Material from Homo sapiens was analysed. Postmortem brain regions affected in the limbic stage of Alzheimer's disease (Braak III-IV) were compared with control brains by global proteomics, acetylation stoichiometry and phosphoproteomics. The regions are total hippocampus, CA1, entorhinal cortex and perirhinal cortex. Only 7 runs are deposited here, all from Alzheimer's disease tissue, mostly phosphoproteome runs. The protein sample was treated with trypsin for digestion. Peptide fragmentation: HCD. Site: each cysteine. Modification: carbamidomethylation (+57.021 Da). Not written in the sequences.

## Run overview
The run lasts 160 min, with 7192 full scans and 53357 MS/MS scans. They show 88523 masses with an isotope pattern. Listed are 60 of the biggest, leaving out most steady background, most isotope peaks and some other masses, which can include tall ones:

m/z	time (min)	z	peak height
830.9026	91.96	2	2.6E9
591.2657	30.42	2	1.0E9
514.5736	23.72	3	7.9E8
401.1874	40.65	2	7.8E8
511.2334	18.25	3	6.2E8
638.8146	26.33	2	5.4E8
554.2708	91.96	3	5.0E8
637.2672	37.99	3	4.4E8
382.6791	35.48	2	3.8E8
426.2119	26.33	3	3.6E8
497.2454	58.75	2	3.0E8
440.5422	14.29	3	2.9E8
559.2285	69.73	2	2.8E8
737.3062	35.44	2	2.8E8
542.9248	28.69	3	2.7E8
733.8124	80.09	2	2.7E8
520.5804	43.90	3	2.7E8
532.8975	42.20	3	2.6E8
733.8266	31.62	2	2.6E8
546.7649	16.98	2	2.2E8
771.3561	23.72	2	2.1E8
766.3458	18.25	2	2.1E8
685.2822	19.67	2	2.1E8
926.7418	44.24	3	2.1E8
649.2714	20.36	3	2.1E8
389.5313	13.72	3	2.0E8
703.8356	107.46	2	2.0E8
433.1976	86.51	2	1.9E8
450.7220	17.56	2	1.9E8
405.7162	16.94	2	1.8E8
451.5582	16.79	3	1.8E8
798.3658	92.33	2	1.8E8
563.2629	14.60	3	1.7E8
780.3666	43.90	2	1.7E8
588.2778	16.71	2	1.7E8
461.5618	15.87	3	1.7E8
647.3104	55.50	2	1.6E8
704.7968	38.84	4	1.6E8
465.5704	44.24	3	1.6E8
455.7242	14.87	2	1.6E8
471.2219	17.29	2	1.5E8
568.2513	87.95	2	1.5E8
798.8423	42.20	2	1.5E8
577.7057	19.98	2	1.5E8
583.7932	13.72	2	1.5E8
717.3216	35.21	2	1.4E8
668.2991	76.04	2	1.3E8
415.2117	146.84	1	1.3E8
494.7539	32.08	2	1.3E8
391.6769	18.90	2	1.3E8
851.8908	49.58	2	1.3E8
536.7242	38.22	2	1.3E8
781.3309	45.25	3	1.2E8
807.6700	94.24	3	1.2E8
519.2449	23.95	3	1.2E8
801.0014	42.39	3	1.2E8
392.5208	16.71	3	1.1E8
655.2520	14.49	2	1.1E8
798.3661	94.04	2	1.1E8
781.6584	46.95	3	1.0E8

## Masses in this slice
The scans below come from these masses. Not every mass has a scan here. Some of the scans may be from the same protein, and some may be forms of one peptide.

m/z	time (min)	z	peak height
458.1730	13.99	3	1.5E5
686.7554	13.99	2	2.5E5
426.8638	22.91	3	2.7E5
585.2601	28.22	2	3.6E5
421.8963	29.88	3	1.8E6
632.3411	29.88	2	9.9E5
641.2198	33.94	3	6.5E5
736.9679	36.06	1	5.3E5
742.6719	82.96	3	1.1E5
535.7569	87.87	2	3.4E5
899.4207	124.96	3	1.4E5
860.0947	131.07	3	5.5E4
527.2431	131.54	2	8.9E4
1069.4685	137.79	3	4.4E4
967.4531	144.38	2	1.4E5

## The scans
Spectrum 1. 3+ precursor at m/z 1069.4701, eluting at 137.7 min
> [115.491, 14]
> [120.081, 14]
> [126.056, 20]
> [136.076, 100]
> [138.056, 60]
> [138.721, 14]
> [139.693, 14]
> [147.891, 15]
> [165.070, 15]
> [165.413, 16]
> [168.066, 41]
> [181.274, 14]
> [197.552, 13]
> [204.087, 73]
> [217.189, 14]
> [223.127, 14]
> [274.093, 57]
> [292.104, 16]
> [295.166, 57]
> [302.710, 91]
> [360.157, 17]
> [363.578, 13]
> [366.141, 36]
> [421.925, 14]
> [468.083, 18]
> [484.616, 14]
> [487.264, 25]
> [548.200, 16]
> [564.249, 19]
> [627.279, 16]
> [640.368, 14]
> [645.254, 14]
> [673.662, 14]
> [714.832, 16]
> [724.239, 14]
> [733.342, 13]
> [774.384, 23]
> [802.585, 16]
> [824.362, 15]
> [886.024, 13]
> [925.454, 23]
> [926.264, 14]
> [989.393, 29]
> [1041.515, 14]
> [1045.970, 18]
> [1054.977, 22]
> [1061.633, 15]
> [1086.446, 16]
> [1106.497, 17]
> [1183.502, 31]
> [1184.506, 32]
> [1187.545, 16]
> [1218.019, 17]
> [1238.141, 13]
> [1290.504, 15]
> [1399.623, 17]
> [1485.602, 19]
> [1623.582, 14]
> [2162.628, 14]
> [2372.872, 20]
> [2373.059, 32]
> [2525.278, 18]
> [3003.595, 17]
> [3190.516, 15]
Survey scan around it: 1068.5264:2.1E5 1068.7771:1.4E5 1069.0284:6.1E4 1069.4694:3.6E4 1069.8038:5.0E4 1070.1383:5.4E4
Likeliest peptide: FDPFGPIGTS[+79.9663]PPGPNPDHLPPPGYDDM[+15.9949]YL, probability 80% or FDPFGPIGT[+79.9663]SPPGPNPDHLPPPGYDDM[+15.9949]YL, probability 10%
Assignments, taking the likeliest candidate: 295.166 y2; 989.393 y8; 1086.446 y9; 1183.502 y10; 360.157 b3; 564.249 b5; 774.384 b7; 1045.970 y19-NH3++; 548.200 PGYDD internal; 627.279 PPPGYD internal; 645.254 PPGYDD internal; 120.081 F immonium; 136.076 Y immonium; 1184.506 y10 isotope

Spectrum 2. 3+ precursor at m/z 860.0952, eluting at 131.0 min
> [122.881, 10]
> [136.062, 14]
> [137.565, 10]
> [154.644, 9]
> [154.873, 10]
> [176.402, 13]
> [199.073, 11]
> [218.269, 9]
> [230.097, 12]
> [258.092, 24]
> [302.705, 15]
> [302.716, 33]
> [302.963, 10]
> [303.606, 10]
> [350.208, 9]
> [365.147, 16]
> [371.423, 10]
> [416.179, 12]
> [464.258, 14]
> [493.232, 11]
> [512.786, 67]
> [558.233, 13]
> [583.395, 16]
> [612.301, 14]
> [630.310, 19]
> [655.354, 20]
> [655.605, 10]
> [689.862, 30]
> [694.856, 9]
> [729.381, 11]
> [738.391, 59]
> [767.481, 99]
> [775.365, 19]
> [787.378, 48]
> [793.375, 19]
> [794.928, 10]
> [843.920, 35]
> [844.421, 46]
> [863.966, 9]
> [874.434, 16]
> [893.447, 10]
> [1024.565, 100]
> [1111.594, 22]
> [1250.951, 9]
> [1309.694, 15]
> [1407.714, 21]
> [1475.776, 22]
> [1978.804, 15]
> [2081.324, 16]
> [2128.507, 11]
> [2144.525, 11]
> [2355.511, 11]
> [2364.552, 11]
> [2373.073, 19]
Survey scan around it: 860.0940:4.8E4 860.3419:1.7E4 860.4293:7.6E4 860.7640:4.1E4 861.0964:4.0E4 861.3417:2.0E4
Likeliest peptide: TAQDTLYVLPS[+79.9663]PTSPCPSPVLVR, probability 99%
Assignments: 583.395 y5; 767.481 y7; 464.258 y8++; 1024.565 y9; 512.786 y9++; 1111.594 y10; 1309.694 y12; 655.354 y12++; 787.378 y14++; 843.920 y15++; 893.447 y16++; 416.179 b4; 630.310 b6; 793.375 b7; 689.862 y13-H3PO4++; 1475.776 y14-H3PO4; 738.391 y14-H3PO4++; 794.928 y15-H3PO4++; 612.301 b6-H2O; 775.365 b7-H2O; 874.434 b8-H2O; 230.097 PC-CO internal; 258.092 PC internal; 493.232 DTLY internal; 844.421 y15++ isotope

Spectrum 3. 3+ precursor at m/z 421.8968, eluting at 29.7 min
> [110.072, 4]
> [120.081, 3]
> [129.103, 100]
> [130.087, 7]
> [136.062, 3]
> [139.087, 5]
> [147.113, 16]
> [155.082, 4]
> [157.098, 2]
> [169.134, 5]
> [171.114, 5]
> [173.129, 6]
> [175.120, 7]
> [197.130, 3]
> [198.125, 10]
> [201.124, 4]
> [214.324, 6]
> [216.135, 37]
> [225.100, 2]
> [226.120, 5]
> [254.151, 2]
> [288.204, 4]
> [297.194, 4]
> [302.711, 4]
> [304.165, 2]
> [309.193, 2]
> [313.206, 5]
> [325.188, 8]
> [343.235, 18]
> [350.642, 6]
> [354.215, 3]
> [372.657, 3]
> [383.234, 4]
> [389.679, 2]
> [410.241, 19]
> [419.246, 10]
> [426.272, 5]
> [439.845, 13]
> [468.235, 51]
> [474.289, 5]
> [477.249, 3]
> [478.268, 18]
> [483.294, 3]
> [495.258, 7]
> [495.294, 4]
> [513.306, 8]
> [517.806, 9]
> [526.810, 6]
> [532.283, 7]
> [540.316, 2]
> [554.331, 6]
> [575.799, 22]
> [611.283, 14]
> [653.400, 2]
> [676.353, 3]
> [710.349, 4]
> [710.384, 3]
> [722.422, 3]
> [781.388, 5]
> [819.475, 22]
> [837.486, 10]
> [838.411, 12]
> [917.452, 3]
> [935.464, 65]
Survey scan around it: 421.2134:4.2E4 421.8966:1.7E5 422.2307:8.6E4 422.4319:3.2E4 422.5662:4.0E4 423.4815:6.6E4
Likeliest peptide: ISKPGAVS[+79.9663]TPVK, probability 50% or ISKPGAVST[+79.9663]PVK, probability 50%
Assignments, taking the likeliest candidate: 147.113 y1; 343.235 y3; 611.283 y5; 710.349 y6; 781.388 y7; 838.411 y8; 935.464 y9; 468.235 y9++; 532.283 y10++; 575.799 y11++; 201.124 b2; 426.272 b4; 483.294 b5; 554.331 b6; 653.400 b7; 129.103 y1-H2O; 130.087 y1-NH3; 513.306 y5-H3PO4; 837.486 y9-H3PO4; 917.452 y9-H2O; 419.246 y9-H3PO4++; 526.810 y11-H3PO4++; 722.422 b8-H3PO4; 173.129 a2; 155.082 PG internal; 169.134 PV-CO internal; 171.114 AV internal; 197.130 PV internal; 198.125 SK-H2O internal; 216.135 SK internal; 226.120 PGA internal; 325.188 PGAV internal; 354.215 KPGA internal

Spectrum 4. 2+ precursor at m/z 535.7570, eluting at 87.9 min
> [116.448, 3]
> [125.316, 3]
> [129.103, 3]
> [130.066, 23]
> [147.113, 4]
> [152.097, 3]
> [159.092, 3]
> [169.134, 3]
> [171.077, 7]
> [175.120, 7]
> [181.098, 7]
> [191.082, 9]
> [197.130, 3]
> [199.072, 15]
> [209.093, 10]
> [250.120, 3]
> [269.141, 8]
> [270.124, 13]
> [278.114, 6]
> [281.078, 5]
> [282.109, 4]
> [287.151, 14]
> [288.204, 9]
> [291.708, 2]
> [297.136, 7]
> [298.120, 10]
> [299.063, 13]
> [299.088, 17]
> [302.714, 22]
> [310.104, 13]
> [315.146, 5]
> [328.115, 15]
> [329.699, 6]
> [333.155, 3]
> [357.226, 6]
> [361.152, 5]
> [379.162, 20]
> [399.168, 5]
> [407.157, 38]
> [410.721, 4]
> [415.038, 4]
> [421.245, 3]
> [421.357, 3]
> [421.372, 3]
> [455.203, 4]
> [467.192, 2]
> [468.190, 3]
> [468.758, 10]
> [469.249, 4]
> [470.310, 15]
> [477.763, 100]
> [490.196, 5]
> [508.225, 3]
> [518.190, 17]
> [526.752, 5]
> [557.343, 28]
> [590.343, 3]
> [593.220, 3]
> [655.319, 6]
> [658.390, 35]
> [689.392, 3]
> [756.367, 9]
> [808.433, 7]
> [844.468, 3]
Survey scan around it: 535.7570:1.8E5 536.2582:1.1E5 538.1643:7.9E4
Likeliest peptide: QWTSLS[+79.9663]LR, probability 99%
Assignments: 175.120 y1; 288.204 y2; 455.203 y3; 655.319 y5; 756.367 y6; 315.146 b2; 357.226 y3-H3PO4; 470.310 y4-H3PO4; 557.343 y5-H3PO4; 658.390 y6-H3PO4; 329.699 y6-H3PO4++; 844.468 y7-H3PO4; 297.136 b2-H2O; 298.120 b2-NH3; 399.168 b3-NH3; 287.151 a2; 526.752 prec-H2O++; 159.092 W immonium

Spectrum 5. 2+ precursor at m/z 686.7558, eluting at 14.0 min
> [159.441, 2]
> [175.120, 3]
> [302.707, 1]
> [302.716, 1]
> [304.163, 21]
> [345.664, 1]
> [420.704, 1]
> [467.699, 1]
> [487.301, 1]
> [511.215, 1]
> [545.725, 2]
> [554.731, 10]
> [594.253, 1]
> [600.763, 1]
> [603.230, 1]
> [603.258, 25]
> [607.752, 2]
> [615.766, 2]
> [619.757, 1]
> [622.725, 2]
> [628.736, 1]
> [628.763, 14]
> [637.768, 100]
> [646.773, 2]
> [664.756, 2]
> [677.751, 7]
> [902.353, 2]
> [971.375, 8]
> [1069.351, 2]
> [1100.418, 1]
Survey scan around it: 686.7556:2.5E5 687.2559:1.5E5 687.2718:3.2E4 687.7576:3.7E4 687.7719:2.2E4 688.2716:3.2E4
Likeliest peptide: S[+79.9663]PSSEDDRDER, probability 95%
Assignments: 175.120 y1; 304.163 y2; 345.664 y5++; 467.699 y7++; 511.215 y8++; 554.731 y9++; 603.258 y10++; 1069.351 b9; 545.725 y9-H2O++; 594.253 y10-H2O++; 971.375 b9-H3PO4; 1100.418 b10-H3PO4; 637.768 prec-H3PO4++; 677.751 prec-H2O++

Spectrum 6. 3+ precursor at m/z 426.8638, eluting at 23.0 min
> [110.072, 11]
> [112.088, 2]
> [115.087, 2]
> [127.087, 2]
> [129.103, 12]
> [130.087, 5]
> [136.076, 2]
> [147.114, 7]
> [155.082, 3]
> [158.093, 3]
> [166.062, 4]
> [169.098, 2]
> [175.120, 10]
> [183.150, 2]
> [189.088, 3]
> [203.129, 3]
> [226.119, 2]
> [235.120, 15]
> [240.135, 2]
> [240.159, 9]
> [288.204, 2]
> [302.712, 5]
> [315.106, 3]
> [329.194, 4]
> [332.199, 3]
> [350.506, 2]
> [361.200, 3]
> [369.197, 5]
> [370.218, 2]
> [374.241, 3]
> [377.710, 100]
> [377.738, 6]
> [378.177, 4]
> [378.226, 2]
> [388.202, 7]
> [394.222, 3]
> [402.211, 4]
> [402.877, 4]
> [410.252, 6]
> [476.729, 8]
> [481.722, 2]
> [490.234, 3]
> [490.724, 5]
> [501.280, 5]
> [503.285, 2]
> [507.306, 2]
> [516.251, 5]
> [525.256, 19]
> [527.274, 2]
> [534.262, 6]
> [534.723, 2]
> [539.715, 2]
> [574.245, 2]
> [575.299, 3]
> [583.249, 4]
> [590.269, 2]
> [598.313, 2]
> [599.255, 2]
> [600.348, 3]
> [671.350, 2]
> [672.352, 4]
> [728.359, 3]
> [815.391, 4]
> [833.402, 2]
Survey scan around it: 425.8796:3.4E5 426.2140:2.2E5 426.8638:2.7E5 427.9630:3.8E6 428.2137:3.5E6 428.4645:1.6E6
Likeliest peptide: LPHSSS[+79.9663]SENIK, probability 30% or LPHSSSS[+79.9663]ENIK, probability 25% or LPHSS[+79.9663]SSENIK, probability 25% or LPHS[+79.9663]SSSENIK, probability 10%
Assignments, taking the likeliest candidate: 147.114 y1; 374.241 y3; 503.285 y4; 534.723 y9++; 583.249 y10++; 129.103 y1-H2O; 130.087 y1-NH3; 833.402 y8-H3PO4; 534.262 y10-H3PO4++; 574.245 y10-H2O++; 183.150 a2; 110.072 H immonium

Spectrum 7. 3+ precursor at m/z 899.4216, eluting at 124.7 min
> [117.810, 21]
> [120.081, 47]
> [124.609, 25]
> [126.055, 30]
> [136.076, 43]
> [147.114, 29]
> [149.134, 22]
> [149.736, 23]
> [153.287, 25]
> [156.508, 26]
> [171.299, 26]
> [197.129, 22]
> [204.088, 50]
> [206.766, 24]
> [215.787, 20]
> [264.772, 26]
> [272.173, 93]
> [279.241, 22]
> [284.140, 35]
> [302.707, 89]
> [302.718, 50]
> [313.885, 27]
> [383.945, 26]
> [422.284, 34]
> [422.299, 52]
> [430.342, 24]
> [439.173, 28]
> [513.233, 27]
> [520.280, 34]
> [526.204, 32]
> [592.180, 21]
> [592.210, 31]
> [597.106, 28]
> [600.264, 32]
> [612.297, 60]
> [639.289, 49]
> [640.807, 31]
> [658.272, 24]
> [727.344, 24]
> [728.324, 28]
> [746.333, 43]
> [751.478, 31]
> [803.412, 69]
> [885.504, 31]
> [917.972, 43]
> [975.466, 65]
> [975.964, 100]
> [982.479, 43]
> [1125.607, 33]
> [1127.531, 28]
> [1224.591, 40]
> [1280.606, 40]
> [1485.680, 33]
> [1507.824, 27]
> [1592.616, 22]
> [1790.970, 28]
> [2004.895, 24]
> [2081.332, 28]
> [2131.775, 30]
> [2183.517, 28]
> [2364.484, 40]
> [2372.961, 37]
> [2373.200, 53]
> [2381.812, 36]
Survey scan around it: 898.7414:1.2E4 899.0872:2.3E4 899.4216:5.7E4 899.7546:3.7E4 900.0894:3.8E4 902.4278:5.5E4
Likeliest peptide: ATQTESQPWIGSEGPSGPFVLSS[+79.9663]PR via the M+1 peak, probability 90%
Assignments: 272.173 y2; 439.173 y3; 526.204 y4; 639.289 y5; 982.479 y8; 612.297 y11++; 1280.606 y12; 640.807 y12++; 975.466 y18++; 746.333 b7; 1125.607 y11-H3PO4; 513.233 b5-H2O; 600.264 b6-H2O; 728.324 b7-H2O; 120.081 F immonium; 975.964 y18++ isotope

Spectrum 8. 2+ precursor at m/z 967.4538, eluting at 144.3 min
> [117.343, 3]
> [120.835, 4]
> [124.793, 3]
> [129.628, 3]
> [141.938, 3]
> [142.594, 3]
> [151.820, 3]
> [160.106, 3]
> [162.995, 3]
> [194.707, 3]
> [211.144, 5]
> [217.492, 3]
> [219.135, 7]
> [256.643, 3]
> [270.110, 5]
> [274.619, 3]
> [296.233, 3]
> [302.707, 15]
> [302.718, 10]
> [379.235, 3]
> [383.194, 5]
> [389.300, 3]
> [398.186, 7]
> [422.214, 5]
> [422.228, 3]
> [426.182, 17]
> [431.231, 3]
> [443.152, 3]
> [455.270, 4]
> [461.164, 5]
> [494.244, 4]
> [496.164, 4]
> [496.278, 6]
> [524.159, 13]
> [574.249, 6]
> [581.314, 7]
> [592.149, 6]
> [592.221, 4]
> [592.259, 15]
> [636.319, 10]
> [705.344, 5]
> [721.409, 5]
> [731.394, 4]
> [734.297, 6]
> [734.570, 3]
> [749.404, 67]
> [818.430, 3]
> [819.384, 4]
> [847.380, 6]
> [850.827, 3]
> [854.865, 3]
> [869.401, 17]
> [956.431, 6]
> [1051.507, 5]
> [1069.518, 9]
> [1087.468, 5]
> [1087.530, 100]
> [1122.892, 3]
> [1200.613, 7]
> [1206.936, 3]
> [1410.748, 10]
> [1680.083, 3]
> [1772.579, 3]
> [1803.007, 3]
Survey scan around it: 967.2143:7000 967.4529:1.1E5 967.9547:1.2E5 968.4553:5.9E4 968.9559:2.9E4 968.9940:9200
Likeliest peptide: MGS[+79.9663]PAPLLPGDLLGGGSDSI, probability 90%
Assignments: 219.135 y2; 592.259 y7; 705.344 y8; 818.430 y9; 1087.530 y12; 1200.613 y13; 1410.748 y15; 524.159 b5; 734.297 b7; 847.380 b8; 574.249 y7-H2O; 1069.518 y12-H2O; 426.182 b5-H3PO4; 636.319 b7-H3PO4; 749.404 b8-H3PO4; 496.164 a5; 819.384 a8; 211.144 PL internal; 270.110 PGD internal; 379.235 PAPL internal; 383.194 LPGD internal; 496.278 PGDLL internal

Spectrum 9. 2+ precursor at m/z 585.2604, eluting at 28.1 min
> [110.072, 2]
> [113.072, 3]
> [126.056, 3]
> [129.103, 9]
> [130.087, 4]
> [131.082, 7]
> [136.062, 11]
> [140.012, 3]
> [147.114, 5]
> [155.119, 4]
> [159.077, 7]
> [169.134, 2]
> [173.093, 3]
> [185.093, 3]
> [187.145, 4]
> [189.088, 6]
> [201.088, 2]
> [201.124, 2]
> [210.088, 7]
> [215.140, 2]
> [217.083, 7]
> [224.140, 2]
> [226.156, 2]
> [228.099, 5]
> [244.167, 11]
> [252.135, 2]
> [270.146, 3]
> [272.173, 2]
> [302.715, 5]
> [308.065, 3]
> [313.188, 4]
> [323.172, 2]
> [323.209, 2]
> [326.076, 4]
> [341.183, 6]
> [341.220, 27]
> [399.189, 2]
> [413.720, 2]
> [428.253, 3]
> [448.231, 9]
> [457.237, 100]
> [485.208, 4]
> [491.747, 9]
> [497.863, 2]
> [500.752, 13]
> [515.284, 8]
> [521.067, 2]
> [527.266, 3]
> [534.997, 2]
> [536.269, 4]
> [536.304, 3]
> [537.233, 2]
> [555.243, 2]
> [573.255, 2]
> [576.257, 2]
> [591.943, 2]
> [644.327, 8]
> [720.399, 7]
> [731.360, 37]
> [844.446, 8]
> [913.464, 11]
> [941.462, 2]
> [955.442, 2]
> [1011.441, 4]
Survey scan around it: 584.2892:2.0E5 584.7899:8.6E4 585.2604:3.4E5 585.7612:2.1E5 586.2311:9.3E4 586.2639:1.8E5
Likeliest peptide: ASS[+79.9663]LSESSPPK, probability 99%
Assignments: 147.114 y1; 244.167 y2; 341.220 y3; 428.253 y4; 515.284 y5; 644.327 y6; 731.360 y7; 844.446 y8; 1011.441 y9; 159.077 b2; 326.076 b3; 129.103 y1-H2O; 130.087 y1-NH3; 226.156 y2-H2O; 323.209 y3-H2O; 413.720 y8-H2O++; 913.464 y9-H3PO4; 457.237 y9-H3PO4++; 500.752 y10-H3PO4++; 228.099 b3-H3PO4; 308.065 b3-H2O; 341.183 b4-H3PO4; 131.082 a2; 536.269 prec-H3PO4++; 576.257 prec-H2O++; 185.093 SP internal; 189.088 SE-CO internal; 201.124 LS internal; 217.083 SE internal

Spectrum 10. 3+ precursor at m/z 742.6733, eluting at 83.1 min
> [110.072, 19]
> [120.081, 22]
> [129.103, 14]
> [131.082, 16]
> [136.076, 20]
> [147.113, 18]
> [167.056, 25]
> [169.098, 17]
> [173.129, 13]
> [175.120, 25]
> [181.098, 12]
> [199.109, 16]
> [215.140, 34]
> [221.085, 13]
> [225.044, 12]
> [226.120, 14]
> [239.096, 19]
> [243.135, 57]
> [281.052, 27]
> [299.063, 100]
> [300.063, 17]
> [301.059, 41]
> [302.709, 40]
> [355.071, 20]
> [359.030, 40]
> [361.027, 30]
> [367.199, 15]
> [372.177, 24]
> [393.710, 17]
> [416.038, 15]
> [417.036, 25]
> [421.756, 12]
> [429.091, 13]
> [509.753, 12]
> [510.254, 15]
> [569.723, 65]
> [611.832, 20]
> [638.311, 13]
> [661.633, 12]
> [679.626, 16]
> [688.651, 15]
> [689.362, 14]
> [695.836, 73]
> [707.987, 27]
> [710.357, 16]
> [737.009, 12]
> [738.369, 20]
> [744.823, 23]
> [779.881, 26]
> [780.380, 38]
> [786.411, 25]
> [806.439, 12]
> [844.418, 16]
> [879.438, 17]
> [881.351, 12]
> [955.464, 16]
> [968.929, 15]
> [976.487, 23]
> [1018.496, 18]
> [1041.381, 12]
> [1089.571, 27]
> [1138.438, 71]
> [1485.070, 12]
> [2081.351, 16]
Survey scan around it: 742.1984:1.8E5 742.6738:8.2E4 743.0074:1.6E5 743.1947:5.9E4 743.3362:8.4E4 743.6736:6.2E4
Likeliest peptide: LEEPTPAPSTSYS[+79.9663]PQADSLR, probability 90%
Assignments: 175.120 y1; 689.362 y6; 786.411 y7; 393.710 y7++; 744.823 y13++; 243.135 b2; 372.177 b3; 738.369 b7; 1018.496 y9-H3PO4; 509.753 y9-H3PO4++; 695.836 y13-H3PO4++; 779.881 y15-H3PO4++; 215.140 a2; 367.199 PTPA internal; 136.076 Y immonium; 780.380 y15-H3PO4++ isotope

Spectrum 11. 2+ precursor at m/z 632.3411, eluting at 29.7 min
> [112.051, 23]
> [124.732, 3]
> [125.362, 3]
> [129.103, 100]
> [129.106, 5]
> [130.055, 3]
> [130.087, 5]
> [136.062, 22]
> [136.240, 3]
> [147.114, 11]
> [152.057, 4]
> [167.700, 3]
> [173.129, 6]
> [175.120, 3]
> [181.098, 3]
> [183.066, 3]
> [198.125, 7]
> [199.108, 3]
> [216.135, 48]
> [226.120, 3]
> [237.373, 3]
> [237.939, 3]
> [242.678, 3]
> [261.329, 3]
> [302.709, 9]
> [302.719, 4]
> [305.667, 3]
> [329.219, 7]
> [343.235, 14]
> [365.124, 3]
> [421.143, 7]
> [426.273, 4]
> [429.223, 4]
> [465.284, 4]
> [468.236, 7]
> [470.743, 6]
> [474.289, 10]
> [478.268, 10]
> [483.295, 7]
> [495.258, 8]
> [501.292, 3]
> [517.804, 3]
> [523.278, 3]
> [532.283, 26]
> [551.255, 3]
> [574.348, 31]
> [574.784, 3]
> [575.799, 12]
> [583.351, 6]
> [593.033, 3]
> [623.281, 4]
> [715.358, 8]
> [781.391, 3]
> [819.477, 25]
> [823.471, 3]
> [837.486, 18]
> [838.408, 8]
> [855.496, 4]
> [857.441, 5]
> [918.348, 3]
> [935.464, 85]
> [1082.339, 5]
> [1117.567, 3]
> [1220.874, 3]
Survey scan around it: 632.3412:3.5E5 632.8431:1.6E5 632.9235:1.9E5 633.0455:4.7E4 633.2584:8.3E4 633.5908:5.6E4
Likeliest peptide: ISKPGAVST[+79.9663]PVK, probability 55% or ISKPGAVS[+79.9663]TPVK, probability 40%
Assignments, taking the likeliest candidate: 147.114 y1; 343.235 y3; 781.391 y7; 838.408 y8; 935.464 y9; 468.236 y9++; 532.283 y10++; 575.799 y11++; 329.219 b3; 426.273 b4; 483.295 b5; 1117.567 b11; 129.103 y1-H2O; 130.087 y1-NH3; 837.486 y9-H3PO4; 523.278 y10-H2O++; 465.284 b5-H2O; 823.471 b9-H3PO4; 173.129 a2; 583.351 prec-H3PO4++; 226.120 PGA internal

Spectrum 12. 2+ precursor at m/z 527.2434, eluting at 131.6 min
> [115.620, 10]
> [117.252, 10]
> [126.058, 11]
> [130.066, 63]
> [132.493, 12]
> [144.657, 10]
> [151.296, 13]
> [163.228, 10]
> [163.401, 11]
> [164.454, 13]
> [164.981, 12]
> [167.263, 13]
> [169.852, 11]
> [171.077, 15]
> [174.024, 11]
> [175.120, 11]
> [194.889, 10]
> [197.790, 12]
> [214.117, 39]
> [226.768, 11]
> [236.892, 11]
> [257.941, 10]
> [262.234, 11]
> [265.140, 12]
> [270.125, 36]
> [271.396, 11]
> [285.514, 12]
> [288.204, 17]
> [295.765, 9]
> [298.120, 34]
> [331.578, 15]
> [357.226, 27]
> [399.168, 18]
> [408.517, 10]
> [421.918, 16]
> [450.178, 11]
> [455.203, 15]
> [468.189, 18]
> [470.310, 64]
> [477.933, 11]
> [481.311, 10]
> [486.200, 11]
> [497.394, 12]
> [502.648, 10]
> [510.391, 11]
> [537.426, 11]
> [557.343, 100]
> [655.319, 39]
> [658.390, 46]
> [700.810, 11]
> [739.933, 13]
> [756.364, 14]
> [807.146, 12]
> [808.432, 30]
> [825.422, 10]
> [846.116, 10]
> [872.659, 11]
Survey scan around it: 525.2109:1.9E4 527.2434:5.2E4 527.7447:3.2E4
Against scan 4, the neutral mass is about 17.03 Da lighter. Shared peaks include that scan's y1, y2, y3, y5 and y6. Shifted by that mass: that scan's b2 to 298.120.
Likeliest peptide: [-17.0265]-QWTSLS[+79.9663]LR, probability 99%
Assignments: 175.120 y1; 288.204 y2; 455.203 y3; 655.319 y5; 756.364 y6; 298.120 b2; 399.168 b3; 486.200 b4; 357.226 y3-H3PO4; 470.310 y4-H3PO4; 557.343 y5-H3PO4; 658.390 y6-H3PO4; 468.189 b4-H2O; 270.125 a2

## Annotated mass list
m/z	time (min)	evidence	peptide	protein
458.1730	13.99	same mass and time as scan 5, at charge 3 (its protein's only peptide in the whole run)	S[+79.9663]PSSEDDRDER	KATNB1 (rests on one peptide)
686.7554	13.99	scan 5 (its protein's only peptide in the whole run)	S[+79.9663]PSSEDDRDER	KATNB1 (rests on one peptide)
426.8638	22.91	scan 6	LPHSSS[+79.9663]SENIK (site uncertain)	SSH2
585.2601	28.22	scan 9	ASS[+79.9663]LSESSPPK	LIMA1
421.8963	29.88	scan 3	ISKPGAVS[+79.9663]TPVK (site uncertain)	TJP1
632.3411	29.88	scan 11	ISKPGAVST[+79.9663]PVK (site uncertain)	TJP1
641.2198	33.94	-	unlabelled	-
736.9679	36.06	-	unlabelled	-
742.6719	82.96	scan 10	LEEPTPAPSTSYS[+79.9663]PQADSLR	TJP1
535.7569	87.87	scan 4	QWTSLS[+79.9663]LR	LIMA1
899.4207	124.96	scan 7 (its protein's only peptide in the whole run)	ATQTESQPWIGSEGPSGPFVLSS[+79.9663]PR via the M+1 peak	RASGRP1 (rests on one peptide)
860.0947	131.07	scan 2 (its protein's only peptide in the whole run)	TAQDTLYVLPS[+79.9663]PTSPCPSPVLVR	RASGRP1 (rests on one peptide)
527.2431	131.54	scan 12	[-17.0265]-QWTSLS[+79.9663]LR	LIMA1
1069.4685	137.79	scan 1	FDPFGPIGTS[+79.9663]PPGPNPDHLPPPGYDDM[+15.9949]YL (site uncertain)	PSMF1
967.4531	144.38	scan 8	MGS[+79.9663]PAPLLPGDLLGGGSDSI	TNRC6B

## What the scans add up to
- Scans 2 and 7: 2 peptides of RAS guanyl-releasing protein 1 (RASGRP1, O95267). These scans cover residues 672-696 and 698-720 of its 797 residues.
- Scans 3, 10 and 11: 2 peptides of Tight junction protein 1 (TJP1, Q07157). These scans cover residues 346-357 and 956-975 of its 1748 residues.
- Scans 4, 9 and 12: 2 peptides of LIM domain and actin-binding protein 1 (LIMA1, Q9UHB6). These scans cover residues 10-17 and 367-377 of its 759 residues.